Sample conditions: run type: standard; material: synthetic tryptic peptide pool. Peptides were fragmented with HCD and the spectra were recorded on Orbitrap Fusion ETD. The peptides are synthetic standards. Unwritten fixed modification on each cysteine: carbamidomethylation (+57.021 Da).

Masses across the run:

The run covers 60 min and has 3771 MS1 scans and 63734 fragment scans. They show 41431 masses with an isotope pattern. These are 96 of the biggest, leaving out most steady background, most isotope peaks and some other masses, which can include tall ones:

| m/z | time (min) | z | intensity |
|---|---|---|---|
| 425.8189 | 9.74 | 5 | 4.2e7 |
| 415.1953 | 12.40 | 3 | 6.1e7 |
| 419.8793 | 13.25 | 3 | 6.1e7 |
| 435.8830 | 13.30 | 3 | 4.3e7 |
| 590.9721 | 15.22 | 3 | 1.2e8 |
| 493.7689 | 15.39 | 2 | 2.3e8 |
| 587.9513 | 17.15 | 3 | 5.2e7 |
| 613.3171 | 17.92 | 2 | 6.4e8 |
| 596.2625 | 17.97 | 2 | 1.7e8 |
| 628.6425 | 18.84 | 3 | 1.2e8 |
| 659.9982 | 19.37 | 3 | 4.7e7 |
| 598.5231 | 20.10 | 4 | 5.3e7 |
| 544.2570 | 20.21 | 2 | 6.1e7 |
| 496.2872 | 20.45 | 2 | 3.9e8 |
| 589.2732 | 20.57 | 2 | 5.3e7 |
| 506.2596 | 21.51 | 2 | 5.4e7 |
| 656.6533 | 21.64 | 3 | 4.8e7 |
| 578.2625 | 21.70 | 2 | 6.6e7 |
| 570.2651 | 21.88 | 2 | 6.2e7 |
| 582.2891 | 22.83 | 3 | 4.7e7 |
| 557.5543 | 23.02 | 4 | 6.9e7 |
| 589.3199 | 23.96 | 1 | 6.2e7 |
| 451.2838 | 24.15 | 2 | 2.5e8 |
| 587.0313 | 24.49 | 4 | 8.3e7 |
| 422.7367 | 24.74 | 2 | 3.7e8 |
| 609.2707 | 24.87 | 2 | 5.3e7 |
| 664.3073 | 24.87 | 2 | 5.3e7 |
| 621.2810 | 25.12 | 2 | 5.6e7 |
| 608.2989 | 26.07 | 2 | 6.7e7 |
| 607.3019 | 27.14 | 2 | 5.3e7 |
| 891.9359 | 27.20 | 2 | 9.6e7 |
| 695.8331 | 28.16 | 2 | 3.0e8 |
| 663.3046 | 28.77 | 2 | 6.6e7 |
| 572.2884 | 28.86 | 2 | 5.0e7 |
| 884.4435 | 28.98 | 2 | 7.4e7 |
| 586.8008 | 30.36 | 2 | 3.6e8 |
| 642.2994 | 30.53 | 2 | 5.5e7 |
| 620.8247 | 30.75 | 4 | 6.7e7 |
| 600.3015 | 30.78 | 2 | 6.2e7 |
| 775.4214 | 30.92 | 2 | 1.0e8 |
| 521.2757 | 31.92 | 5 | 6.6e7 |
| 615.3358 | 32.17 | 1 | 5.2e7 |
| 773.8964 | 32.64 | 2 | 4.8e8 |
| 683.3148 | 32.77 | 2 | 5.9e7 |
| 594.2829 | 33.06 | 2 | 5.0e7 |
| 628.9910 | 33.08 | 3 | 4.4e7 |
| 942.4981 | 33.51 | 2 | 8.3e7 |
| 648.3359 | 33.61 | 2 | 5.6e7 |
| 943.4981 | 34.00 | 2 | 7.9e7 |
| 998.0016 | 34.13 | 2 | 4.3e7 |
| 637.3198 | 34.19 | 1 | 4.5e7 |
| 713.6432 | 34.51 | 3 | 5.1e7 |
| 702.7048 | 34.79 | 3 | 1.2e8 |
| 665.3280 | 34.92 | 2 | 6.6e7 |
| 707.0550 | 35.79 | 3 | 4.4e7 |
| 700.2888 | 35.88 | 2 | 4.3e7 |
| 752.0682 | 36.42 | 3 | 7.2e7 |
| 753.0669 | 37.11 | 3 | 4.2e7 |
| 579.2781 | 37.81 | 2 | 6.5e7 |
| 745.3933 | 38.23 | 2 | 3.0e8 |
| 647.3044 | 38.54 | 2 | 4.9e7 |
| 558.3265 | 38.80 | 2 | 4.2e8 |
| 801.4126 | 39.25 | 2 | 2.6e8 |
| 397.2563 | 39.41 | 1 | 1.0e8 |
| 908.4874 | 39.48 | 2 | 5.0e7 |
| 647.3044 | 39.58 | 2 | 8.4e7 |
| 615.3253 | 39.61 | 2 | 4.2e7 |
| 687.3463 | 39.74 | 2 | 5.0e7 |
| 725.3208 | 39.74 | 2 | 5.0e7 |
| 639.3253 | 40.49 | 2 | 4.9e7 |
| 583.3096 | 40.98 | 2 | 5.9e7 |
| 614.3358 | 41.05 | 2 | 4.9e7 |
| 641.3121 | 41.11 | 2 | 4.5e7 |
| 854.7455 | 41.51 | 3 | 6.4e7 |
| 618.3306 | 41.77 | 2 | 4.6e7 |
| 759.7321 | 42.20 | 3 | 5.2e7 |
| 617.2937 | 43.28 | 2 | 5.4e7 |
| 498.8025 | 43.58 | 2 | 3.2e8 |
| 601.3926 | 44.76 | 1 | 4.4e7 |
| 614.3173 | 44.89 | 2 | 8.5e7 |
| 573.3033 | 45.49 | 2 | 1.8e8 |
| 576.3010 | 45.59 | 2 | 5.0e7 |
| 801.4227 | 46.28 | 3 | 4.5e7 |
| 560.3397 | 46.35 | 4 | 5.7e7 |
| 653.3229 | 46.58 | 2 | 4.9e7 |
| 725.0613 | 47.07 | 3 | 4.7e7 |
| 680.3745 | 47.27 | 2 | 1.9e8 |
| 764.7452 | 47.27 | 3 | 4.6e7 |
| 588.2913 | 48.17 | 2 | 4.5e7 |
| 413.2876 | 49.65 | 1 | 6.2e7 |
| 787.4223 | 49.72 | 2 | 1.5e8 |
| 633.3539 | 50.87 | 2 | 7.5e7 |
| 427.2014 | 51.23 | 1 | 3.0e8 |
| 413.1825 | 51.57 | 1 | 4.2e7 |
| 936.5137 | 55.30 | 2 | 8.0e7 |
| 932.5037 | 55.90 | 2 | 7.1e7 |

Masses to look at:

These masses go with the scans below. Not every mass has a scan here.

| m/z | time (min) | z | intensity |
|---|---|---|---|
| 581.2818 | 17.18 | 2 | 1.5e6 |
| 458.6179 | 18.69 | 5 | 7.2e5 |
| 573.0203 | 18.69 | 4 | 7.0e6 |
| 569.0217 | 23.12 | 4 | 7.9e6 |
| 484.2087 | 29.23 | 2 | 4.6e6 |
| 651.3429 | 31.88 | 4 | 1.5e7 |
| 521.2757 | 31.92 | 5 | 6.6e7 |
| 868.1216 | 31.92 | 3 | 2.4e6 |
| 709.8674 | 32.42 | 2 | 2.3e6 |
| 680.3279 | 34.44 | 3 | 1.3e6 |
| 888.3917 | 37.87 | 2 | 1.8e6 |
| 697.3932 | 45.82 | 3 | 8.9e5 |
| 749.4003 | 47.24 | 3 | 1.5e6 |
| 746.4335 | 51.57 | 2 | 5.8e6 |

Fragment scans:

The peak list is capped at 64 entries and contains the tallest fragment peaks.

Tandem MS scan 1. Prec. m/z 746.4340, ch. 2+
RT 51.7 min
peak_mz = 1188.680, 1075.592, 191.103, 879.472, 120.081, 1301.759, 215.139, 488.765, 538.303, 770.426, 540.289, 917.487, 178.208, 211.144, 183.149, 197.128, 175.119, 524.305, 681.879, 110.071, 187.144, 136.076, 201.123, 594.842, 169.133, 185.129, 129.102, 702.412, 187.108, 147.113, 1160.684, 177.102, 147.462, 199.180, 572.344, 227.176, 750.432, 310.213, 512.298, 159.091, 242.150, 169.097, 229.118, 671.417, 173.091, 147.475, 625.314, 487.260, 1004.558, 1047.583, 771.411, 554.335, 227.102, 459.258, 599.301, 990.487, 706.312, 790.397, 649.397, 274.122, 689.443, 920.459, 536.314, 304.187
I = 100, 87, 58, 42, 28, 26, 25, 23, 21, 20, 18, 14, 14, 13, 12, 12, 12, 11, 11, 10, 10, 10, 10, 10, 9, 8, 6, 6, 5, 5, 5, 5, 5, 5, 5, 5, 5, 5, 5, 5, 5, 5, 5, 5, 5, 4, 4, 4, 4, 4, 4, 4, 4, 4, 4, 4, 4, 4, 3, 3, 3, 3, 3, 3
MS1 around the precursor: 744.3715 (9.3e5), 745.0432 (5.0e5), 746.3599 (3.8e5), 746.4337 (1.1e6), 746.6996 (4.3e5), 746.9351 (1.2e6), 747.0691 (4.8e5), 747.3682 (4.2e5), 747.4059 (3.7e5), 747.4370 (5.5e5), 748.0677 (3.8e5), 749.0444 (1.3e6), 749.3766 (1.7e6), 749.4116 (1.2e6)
Peptide candidates:
1) ALAFHPIEPVLITA: confident, 99%
Peak annotations:
- 1188.680: b11
- 1075.592: b10
- 191.103: y2
- 879.472: b8
- 120.081: imm F
- 1301.759: b12
- 215.139: internal IT
- 488.765: b9(2+)
- 538.303: b10(2+)
- 540.289: b5
- 211.144: internal PI
- 183.149: internal PI-CO
- 197.128: internal PV
- 110.071: imm H
- 187.144: internal IT-CO
- 594.842: b11(2+)
- 169.133: internal PV-CO
- 185.129: b2
- 1160.684: a11
- 199.180: internal LI-CO
- 227.176: internal LI
- 750.432: b7
- 310.213: internal PVL
- 512.298: a5
- 173.091: y2-H2O
- 227.102: internal EP
- 649.397: internal PIEPVL
- 536.314: y10-H2O(2+)
- 304.187: y3

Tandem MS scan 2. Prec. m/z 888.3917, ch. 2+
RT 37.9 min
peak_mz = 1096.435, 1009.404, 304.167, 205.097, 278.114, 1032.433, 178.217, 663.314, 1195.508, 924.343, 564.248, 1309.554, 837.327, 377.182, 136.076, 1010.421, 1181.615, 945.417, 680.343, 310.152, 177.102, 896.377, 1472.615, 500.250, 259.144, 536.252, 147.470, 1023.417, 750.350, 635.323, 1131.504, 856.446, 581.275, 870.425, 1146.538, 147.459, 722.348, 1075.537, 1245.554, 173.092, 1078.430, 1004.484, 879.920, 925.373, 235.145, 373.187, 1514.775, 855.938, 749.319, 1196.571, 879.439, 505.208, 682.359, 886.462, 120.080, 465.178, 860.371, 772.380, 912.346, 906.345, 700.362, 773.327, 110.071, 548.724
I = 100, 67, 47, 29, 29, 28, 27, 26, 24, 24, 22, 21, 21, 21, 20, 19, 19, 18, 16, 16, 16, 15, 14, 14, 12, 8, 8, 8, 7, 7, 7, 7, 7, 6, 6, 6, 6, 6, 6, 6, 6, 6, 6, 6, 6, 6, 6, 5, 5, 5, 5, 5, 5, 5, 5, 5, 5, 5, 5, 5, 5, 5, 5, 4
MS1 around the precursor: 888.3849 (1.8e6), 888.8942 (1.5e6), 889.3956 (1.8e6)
Peptide candidates:
1) GFVYNVSPYM[+15.9949]EYHPG: confident, 99%
Peak annotations:
- 1096.435: y9
- 1009.404: y8
- 304.167: b3
- 205.097: b2
- 278.114: internal YN
- 1032.433: y9-CH4SO
- 663.314: b6-NH3
- 1195.508: y10
- 564.248: b5-NH3
- 1309.554: y11
- 837.327: internal PYM[+15.9949]EYH
- 377.182: internal VYN
- 136.076: imm Y
- 1010.421: y8 M+1
- 945.417: y8-CH4SO
- 680.343: b6
- 310.152: y3
- 177.102: a2
- 1472.615: y12
- 750.350: b7-NH3
- 1131.504: y10-CH4SO
- 581.275: b5
- 1245.554: y11-CH4SO
- 173.092: y2
- 1078.430: y9-H2O
- 505.208: y8(2+)
- 120.080: imm F
- 912.346: y7
- 110.071: imm H
- 548.724: y9(2+)

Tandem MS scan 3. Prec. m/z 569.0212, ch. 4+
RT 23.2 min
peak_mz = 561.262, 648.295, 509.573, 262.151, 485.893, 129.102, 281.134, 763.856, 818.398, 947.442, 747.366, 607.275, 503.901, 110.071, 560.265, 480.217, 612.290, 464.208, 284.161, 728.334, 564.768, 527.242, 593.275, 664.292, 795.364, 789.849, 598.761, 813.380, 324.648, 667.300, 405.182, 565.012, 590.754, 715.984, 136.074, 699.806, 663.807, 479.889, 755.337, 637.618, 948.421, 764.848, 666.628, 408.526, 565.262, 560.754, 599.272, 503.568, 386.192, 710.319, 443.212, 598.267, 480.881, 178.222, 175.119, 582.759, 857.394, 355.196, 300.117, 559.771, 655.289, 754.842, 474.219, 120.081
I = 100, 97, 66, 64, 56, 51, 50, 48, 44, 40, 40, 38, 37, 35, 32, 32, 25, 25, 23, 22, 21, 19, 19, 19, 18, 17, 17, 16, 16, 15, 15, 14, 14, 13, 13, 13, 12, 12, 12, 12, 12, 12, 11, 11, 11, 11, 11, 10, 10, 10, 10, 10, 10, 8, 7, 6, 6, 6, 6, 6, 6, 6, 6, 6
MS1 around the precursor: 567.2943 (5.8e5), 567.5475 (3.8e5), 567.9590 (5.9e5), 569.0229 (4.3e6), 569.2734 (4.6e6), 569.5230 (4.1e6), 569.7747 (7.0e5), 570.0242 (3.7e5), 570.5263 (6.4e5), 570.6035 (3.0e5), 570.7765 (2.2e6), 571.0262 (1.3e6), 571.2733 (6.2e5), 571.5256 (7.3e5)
Peptide candidates:
1) KFSPSHSSMSHLEAVSPSDSR: confident, 99%
Peak annotations:
- 561.262: y5
- 648.295: y6
- 509.573: b14(3+)
- 262.151: y2
- 485.893: b13(3+)
- 281.134: y5(2+)
- 763.856: b14(2+)
- 818.398: y8
- 947.442: y9
- 747.366: y7
- 607.275: b11(2+)
- 110.071: imm H
- 464.208: y4
- 284.161: internal VSP
- 728.334: b13(2+)
- 564.768: prec-NH3(4+)
- 795.364: y15(2+)
- 598.761: b11-NH3(2+)
- 813.380: b15(2+)
- 324.648: y6(2+)
- 405.182: b11(3+)
- 565.012: prec-NH3(4+) M+1
- 663.807: b12(2+)
- 755.337: b14-NH3(2+)
- 637.618: y18(3+)
- 666.628: y19(3+)
- 565.262: prec-NH3(4+) M+2
- 599.272: b11-NH3(2+) M+1
- 386.192: b7(2+)
- 598.267: b11-H2O(2+)
- 175.119: y1
- 355.196: internal AVSP
- 300.117: internal PSD
- 754.842: b14-H2O(2+)
- 474.219: y9(2+)
- 120.081: imm F

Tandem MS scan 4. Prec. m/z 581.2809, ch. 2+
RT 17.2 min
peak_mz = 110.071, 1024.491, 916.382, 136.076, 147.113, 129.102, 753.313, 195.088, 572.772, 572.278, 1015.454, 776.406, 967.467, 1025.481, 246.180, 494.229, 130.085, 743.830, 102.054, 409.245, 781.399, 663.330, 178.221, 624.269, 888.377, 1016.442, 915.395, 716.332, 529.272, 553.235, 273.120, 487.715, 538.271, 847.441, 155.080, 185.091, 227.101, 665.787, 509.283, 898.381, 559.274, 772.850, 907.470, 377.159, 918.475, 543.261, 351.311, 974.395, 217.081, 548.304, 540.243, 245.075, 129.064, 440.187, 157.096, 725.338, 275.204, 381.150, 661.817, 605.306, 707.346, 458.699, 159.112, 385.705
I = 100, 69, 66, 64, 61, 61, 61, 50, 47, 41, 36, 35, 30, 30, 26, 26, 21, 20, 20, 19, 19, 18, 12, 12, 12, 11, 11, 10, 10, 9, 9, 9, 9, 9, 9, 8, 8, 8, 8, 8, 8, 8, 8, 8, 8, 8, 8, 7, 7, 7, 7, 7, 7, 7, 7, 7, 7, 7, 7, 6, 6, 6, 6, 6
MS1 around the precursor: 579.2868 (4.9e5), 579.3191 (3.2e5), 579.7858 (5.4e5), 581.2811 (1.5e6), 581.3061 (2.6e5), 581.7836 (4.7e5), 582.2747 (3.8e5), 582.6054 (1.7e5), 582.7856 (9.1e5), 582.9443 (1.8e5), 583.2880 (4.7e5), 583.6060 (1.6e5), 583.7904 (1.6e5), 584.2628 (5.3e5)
Peptide candidates:
1) HGGETAAEYVK: confident, 99%
Peak annotations:
- 110.071: imm H
- 1024.491: y10
- 916.382: b9
- 136.076: imm Y
- 147.113: y1
- 129.102: y1-H2O
- 753.313: b8
- 195.088: b2
- 572.772: prec-NH3(2+)
- 572.278: prec-H2O(2+)
- 1015.454: b10
- 967.467: y9
- 1025.481: y10 M+1
- 246.180: y2
- 130.085: y1-NH3
- 102.054: imm E
- 409.245: y3
- 781.399: y7
- 663.330: y6-NH3
- 624.269: b7
- 888.377: a9
- 1016.442: b10 M+1
- 553.235: b6
- 898.381: b9-H2O
- 377.159: b8(2+)
- 381.150: b4
- 458.699: b9(2+)

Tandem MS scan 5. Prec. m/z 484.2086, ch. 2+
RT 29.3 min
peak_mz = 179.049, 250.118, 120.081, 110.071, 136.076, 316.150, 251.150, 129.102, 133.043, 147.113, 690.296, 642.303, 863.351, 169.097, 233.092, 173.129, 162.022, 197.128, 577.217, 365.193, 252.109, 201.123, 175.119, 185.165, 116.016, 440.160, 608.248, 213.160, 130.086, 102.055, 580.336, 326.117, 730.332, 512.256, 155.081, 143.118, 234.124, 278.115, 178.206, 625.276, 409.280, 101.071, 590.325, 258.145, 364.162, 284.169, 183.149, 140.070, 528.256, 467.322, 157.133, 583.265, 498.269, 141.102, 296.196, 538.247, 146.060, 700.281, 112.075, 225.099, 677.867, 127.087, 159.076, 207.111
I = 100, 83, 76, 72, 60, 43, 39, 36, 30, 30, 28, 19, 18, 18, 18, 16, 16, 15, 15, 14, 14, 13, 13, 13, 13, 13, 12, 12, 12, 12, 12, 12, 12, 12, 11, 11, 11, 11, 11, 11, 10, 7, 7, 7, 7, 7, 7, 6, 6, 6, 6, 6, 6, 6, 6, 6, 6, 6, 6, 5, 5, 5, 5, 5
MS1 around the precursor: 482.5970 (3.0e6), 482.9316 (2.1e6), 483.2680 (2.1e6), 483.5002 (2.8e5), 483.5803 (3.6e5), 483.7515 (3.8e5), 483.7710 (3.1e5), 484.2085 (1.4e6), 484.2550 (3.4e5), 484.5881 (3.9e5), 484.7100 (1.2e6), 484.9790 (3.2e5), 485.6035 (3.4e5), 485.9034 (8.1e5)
Peptide candidates:
1) NYLHNFC: confident, 99%
Peak annotations:
- 179.049: y1
- 250.118: a2
- 120.081: imm F
- 110.071: imm H
- 136.076: imm Y
- 251.150: internal LH
- 133.043: imm C(cam)
- 690.296: y5
- 642.303: b5
- 577.217: y4
- 365.193: internal LHN
- 252.109: internal HN
- 440.160: y3
- 326.117: y2
- 512.256: internal LHNF
- 278.115: b2
- 625.276: b5-NH3
- 528.256: b4

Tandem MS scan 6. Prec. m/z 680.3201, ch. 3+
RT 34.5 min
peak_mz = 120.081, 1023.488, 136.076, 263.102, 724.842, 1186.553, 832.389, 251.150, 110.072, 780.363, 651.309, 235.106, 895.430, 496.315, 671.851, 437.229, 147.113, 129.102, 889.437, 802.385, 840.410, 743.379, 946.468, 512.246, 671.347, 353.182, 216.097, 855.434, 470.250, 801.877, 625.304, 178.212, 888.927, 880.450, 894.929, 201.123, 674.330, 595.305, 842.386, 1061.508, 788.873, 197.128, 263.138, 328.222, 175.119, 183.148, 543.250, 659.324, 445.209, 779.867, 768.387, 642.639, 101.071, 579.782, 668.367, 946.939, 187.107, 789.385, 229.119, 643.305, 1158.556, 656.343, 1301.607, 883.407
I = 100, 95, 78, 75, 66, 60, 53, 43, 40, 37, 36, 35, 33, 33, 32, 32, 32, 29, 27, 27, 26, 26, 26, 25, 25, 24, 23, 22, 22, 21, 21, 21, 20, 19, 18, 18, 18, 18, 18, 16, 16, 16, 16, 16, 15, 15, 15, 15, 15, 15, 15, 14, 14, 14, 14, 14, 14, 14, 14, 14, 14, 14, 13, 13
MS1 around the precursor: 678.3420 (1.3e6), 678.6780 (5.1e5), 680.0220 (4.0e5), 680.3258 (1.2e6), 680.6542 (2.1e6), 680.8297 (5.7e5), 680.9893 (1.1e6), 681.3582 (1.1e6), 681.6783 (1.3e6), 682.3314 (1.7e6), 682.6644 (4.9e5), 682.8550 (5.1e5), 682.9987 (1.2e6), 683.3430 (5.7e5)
Peptide candidates:
1) FDLSQFGSSNTSHENLQK: confident, 99%
Peak annotations:
- 120.081: imm F
- 263.102: b2
- 724.842: y13(2+)
- 832.389: y15(2+)
- 110.072: imm H
- 780.363: y14-NH3(2+)
- 651.309: y12(2+)
- 235.106: a2
- 147.113: y1
- 129.102: y1-H2O
- 889.437: y16(2+) M+1
- 855.434: y7
- 888.927: y16(2+)
- 788.873: y14(2+)
- 445.209: b4-H2O
- 779.867: y14-H2O(2+)
- 101.071: imm Q
- 789.385: y14(2+) M+1
- 1301.607: y12

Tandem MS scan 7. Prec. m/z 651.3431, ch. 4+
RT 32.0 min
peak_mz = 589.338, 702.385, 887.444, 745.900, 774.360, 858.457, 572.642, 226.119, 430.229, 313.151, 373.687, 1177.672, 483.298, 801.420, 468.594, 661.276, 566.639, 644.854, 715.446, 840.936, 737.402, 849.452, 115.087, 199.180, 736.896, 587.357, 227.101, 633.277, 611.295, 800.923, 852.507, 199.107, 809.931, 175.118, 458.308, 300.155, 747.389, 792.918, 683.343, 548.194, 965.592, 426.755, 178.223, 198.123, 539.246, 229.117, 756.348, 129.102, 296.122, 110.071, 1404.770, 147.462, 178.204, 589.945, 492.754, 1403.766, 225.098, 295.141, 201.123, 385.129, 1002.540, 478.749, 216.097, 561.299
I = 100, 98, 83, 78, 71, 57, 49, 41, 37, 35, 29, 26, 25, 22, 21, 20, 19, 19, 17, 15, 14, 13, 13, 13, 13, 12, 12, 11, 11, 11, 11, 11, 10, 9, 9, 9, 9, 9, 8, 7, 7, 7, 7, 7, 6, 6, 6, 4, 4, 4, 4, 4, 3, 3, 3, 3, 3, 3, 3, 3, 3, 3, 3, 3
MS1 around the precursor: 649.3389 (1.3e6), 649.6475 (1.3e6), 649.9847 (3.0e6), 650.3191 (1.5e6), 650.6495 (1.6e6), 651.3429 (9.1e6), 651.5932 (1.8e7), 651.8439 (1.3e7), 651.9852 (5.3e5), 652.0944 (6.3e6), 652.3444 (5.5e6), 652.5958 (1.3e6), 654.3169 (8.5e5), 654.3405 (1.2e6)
Peptide candidates:
1) LISHCYIPQSPEPDLHKEALVR: confident, 99%
Peak annotations:
- 589.338: y10(2+)
- 702.385: y12(2+)
- 887.444: b7
- 745.900: y13(2+)
- 774.360: b6
- 858.457: y15(2+)
- 572.642: y15(3+)
- 226.119: internal PQ
- 313.151: internal PQS
- 1177.672: y10
- 483.298: y8(2+)
- 801.420: y14-NH3(2+)
- 468.594: y12(3+)
- 644.854: y11-H2O(2+)
- 715.446: y6
- 737.402: y13-H2O(2+) M+1
- 849.452: y15-H2O(2+)
- 199.180: a2
- 736.896: y13-H2O(2+)
- 587.357: y5
- 227.101: internal PE
- 611.295: b5
- 800.923: y14-H2O(2+)
- 852.507: y7
- 199.107: internal PE-CO
- 809.931: y14(2+)
- 175.118: y1
- 458.308: y4
- 548.194: internal SHCY
- 965.592: y8
- 426.755: y7(2+)
- 198.123: internal PQ-CO
- 539.246: internal PQSPE
- 229.117: internal DL
- 756.348: b6-H2O
- 110.071: imm H
- 1404.770: y12 M+1
- 492.754: b8(2+)
- 1403.766: y12
- 225.098: internal SH
- 295.141: internal PQS-H2O
- 201.123: internal IS
- 385.129: internal SHC
- 216.097: internal QS

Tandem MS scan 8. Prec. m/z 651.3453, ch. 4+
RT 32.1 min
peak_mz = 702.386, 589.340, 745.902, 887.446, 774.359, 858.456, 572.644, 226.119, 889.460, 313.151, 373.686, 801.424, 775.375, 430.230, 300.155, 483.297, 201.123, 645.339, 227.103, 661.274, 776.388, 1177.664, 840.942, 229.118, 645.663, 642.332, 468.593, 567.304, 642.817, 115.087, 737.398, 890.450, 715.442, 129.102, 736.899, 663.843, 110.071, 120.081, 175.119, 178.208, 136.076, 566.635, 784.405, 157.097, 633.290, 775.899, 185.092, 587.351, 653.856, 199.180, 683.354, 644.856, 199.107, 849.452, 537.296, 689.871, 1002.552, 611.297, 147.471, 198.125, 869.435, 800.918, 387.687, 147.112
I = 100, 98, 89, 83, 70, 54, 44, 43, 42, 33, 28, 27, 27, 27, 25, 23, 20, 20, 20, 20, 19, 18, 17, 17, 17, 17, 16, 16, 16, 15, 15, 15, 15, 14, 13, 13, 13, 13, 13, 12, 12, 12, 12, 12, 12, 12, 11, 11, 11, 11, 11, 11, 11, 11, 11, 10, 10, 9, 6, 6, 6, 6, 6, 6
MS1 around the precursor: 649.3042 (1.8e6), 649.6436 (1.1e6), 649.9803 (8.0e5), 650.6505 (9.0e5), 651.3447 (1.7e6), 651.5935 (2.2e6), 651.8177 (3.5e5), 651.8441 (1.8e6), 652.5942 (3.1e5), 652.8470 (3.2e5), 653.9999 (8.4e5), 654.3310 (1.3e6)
The same precursor as scan 7 and at about the same time. Recurring here: scan 7's y8(2+), y10, y10(2+), y12(2+), y12(3+), y13(2+), y15(2+) and y15(3+).
Peptide candidates:
1) LISHCYIPQSPEPDLHKEALVR: confident, 99%
Peak annotations:
- 702.386: y12(2+)
- 589.340: y10(2+)
- 745.902: y13(2+)
- 887.446: b7
- 774.359: b6
- 858.456: y15(2+)
- 572.644: y15(3+)
- 226.119: internal PQ
- 313.151: internal PQS
- 801.424: y14-NH3(2+)
- 775.375: b6 M+1
- 483.297: y8(2+)
- 201.123: internal IS
- 645.339: y11-NH3(2+)
- 227.103: internal PE
- 776.388: b6 M+2
- 1177.664: y10
- 229.118: internal DL
- 468.593: y12(3+)
- 737.398: y13-H2O(2+) M+1
- 715.442: y6
- 736.899: y13-H2O(2+)
- 110.071: imm H
- 175.119: y1
- 136.076: imm Y
- 157.097: internal SP-CO
- 185.092: internal SP
- 587.351: y5
- 653.856: y11(2+)
- 199.180: a2
- 644.856: y11-H2O(2+)
- 199.107: internal PE-CO
- 849.452: y15-H2O(2+)
- 611.297: b5
- 198.125: internal PQ-CO
- 869.435: b7-H2O
- 800.918: y14-H2O(2+)
- 387.687: b6(2+)

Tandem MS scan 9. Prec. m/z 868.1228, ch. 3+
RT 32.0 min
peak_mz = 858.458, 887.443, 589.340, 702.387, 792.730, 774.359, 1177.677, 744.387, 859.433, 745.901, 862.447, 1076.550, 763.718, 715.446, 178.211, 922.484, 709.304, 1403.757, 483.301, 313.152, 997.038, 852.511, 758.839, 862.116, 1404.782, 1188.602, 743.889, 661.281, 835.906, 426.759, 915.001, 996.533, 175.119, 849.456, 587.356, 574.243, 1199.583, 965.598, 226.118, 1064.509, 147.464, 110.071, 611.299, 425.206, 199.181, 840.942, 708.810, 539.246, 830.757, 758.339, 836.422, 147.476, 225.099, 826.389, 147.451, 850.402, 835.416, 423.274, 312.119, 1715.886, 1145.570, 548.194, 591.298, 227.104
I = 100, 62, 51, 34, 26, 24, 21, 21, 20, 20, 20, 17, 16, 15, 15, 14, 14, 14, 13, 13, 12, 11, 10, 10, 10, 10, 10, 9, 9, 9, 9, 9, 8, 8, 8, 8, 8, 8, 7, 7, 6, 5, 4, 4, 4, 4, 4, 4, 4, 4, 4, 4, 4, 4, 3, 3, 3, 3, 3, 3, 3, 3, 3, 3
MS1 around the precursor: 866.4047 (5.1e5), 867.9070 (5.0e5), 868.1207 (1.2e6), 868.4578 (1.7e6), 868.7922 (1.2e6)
The same neutral mass as scan 7, at another charge and at about the same time. Recurring here: that scan's y8, y8(2+), y10, y10(2+), y12, y12(2+), y13(2+) and y15(2+).
Peptide candidates:
1) LISHCYIPQSPEPDLHKEALVR: confident, 99%
Peak annotations:
- 858.458: y15(2+)
- 887.443: b7
- 589.340: y10(2+)
- 702.387: y12(2+)
- 792.730: y20(3+)
- 774.359: b6
- 1177.677: y10
- 745.901: y13(2+)
- 862.447: prec-NH3(3+)
- 1076.550: y18(2+)
- 763.718: y19(3+)
- 715.446: y6
- 1403.757: y12
- 483.301: y8(2+)
- 313.152: internal PQS
- 997.038: y17(2+) M+1
- 852.511: y7
- 862.116: prec-H2O(3+)
- 1404.782: y12 M+1
- 1188.602: y20(2+)
- 426.759: y7(2+)
- 915.001: y16(2+)
- 996.533: y17(2+)
- 175.119: y1
- 849.456: y15-H2O(2+)
- 587.356: y5
- 574.243: internal HCYI
- 1199.583: b10
- 965.598: y8
- 226.118: internal PQ
- 1064.509: b18-NH3(2+)
- 110.071: imm H
- 611.299: b5
- 199.181: a2
- 539.246: internal PQSPE
- 225.099: internal SH
- 1715.886: y15
- 548.194: internal SHCY
- 591.298: b10-H2O(2+)
- 227.104: internal PE

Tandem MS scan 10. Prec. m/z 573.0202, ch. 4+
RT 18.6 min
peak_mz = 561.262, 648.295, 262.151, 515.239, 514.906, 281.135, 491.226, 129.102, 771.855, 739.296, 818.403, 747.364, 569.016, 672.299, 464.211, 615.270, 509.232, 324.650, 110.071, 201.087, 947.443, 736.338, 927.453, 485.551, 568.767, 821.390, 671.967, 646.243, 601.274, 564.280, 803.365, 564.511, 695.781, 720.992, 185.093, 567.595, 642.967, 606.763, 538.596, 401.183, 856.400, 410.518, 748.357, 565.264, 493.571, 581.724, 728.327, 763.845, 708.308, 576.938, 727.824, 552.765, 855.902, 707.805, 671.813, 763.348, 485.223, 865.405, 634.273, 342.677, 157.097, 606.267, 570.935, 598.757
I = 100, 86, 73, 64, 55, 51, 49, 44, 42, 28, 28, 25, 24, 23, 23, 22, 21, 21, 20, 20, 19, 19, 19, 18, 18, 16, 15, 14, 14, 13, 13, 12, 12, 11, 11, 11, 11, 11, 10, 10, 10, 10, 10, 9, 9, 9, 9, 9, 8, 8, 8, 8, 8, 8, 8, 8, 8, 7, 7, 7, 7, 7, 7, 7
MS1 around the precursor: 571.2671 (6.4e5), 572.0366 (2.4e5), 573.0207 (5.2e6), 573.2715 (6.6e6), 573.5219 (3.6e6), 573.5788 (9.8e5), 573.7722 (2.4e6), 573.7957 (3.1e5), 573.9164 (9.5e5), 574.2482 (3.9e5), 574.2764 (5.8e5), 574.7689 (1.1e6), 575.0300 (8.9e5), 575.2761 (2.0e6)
Compared with scan 3, the neutral mass is about 16.00 Da heavier. Recurring here: scan 3's y4, y5, y5(2+), y6, y6(2+), y7, y8 and y9. Moved by the same mass, divided by the ion's charge: scan 3's b11(2+) to 615.270, b11(3+) to 410.518, b12(2+) to 671.813, b13(2+) to 736.338, b13(3+) to 491.226.
Peptide candidates:
1) KFSPSHSSM[+15.9949]SHLEAVSPSDSR: confident, 99%
Peak annotations:
- 561.262: y5
- 648.295: y6
- 262.151: y2
- 515.239: b14(3+) M+1
- 514.906: b14(3+)
- 281.135: y5(2+)
- 491.226: b13(3+)
- 771.855: b14(2+)
- 818.403: y8
- 747.364: y7
- 569.016: prec-NH3(4+) M+1
- 672.299: y19(3+) M+1
- 464.211: y4
- 615.270: b11(2+)
- 324.650: y6(2+)
- 110.071: imm H
- 201.087: internal EA
- 947.443: y9
- 736.338: b13(2+)
- 568.767: prec-NH3(4+)
- 821.390: b15(2+)
- 671.967: y19(3+)
- 803.365: y15(2+)
- 720.992: y20(3+)
- 185.093: internal SP
- 606.763: b11-NH3(2+)
- 856.400: b16-NH3(2+)
- 410.518: b11(3+)
- 748.357: y7 M+1
- 728.327: b13-NH3(2+) M+1
- 763.845: b14-NH3(2+) M+1
- 576.938: b16(3+)
- 727.824: b13-NH3(2+)
- 855.902: b16-H2O(2+)
- 671.813: b12(2+)
- 763.348: b14-NH3(2+)
- 485.223: internal M[+15.9949]SHL
- 342.677: b6(2+)
- 157.097: internal SP-CO
- 606.267: b11-H2O(2+)

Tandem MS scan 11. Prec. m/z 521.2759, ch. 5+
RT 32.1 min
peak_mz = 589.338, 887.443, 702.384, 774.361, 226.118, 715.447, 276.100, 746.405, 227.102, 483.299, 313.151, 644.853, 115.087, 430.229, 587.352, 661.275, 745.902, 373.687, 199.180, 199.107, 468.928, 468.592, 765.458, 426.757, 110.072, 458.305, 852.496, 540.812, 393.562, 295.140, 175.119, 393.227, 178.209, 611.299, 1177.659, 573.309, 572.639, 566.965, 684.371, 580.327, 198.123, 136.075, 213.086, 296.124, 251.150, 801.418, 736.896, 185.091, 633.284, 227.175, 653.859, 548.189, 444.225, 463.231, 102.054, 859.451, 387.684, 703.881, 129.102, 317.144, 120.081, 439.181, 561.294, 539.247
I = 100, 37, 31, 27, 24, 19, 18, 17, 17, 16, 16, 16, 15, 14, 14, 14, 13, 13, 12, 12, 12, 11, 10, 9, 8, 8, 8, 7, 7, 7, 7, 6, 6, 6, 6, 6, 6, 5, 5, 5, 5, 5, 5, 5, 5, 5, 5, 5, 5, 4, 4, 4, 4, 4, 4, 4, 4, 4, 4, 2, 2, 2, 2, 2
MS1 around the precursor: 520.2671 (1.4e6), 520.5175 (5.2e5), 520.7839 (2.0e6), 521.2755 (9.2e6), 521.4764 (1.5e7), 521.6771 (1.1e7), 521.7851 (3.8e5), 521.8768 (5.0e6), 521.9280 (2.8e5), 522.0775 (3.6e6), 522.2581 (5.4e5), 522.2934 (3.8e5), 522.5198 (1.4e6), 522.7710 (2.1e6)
Same neutral mass as scan 7, in a different charge state and at about the same time. Recurring here: scan 7's y7(2+), y8(2+), y10, y10(2+), y12(2+), y12(3+), y13(2+) and y15(3+).
Peptide candidates:
1) LISHCYIPQSPEPDLHKEALVR: confident, 99%
Peak annotations:
- 589.338: y10(2+)
- 887.443: b7
- 702.384: y12(2+)
- 774.361: b6
- 226.118: internal PQ
- 715.447: y6
- 746.405: y13(2+) M+1
- 227.102: internal PE
- 483.299: y8(2+)
- 313.151: internal PQS
- 644.853: y11-H2O(2+)
- 587.352: y5
- 745.902: y13(2+)
- 199.180: a2
- 199.107: internal PE-CO
- 468.928: y12(3+) M+1
- 468.592: y12(3+)
- 426.757: y7(2+)
- 110.072: imm H
- 458.305: y4
- 852.496: y7
- 540.812: y9(2+)
- 393.562: y10(3+) M+1
- 295.140: internal PQS-H2O
- 175.119: y1
- 393.227: y10(3+)
- 611.299: b5
- 1177.659: y10
- 572.639: y15(3+)
- 580.327: y10-H2O(2+)
- 198.123: internal PQ-CO
- 136.075: imm Y
- 213.086: internal PD
- 251.150: internal LH
- 801.418: y14-NH3(2+)
- 736.896: y13-H2O(2+)
- 185.091: internal SP
- 227.175: b2
- 653.859: y11(2+)
- 548.189: internal SHCY
- 444.225: b7(2+)
- 463.231: internal PDLH
- 102.054: imm E
- 859.451: a7
- 387.684: b6(2+)
- 439.181: internal PEPD
- 539.247: internal PQSPE

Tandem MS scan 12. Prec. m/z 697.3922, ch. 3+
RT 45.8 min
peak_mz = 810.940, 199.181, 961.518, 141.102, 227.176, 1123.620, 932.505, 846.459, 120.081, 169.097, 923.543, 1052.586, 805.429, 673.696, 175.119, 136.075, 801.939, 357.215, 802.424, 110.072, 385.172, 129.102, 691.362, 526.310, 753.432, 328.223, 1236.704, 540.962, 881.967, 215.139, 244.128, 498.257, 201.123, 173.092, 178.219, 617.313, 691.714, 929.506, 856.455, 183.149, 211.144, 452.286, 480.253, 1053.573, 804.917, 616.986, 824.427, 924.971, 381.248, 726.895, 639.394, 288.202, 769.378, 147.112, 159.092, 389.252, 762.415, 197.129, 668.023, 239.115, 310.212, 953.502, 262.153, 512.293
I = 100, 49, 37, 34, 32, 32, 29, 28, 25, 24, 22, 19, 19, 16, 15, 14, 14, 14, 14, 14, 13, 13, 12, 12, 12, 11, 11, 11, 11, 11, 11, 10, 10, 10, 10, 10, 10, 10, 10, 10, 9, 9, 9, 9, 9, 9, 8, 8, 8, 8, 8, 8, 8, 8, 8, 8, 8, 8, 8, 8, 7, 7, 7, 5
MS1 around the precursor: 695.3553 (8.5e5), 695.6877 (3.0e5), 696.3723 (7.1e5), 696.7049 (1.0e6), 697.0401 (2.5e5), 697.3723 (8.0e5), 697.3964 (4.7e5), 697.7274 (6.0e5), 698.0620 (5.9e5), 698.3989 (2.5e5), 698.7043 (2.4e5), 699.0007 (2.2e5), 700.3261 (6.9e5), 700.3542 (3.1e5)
Peptide candidates:
1) LLTAAPASEIAEGLNLHTIR: confident, 99%
Peak annotations:
- 810.940: y15(2+)
- 199.181: a2
- 141.102: internal AP-CO
- 227.176: b2
- 1123.620: y10
- 932.505: y18(2+)
- 846.459: y16(2+)
- 169.097: internal AP
- 923.543: y8
- 1052.586: y9
- 175.119: y1
- 801.939: y15-H2O(2+)
- 357.215: internal LTAA
- 802.424: y15-NH3(2+)
- 110.072: imm H
- 385.172: internal PASE
- 526.310: y4
- 753.432: y6
- 328.223: b3
- 1236.704: y11
- 215.139: internal LT
- 244.128: internal TAA
- 498.257: internal PASEI
- 173.092: internal TA
- 691.714: prec-NH3(3+)
- 452.286: b5-H2O
- 1053.573: y9 M+1
- 381.248: b4-H2O
- 726.895: y13(2+)
- 639.394: y5
- 288.202: y2
- 389.252: y3
- 762.415: y14(2+)
- 197.129: internal LT-H2O
- 239.115: internal HT
- 310.212: b3-H2O

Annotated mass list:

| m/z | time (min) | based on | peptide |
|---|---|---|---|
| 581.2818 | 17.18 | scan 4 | HGGETAAEYVK |
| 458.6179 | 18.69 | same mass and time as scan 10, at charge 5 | KFSPSHSSM[+15.9949]SHLEAVSPSDSR |
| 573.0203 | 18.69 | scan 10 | KFSPSHSSM[+15.9949]SHLEAVSPSDSR |
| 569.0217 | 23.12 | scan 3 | KFSPSHSSMSHLEAVSPSDSR |
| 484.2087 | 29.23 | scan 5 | NYLHNFC |
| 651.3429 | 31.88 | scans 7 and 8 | LISHCYIPQSPEPDLHKEALVR |
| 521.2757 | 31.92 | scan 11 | LISHCYIPQSPEPDLHKEALVR |
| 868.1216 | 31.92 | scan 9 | LISHCYIPQSPEPDLHKEALVR |
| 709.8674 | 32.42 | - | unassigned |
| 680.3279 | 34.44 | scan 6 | FDLSQFGSSNTSHENLQK |
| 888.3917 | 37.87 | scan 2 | GFVYNVSPYM[+15.9949]EYHPG |
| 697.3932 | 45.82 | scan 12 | LLTAAPASEIAEGLNLHTIR |
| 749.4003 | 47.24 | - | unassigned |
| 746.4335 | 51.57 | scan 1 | ALAFHPIEPVLITA |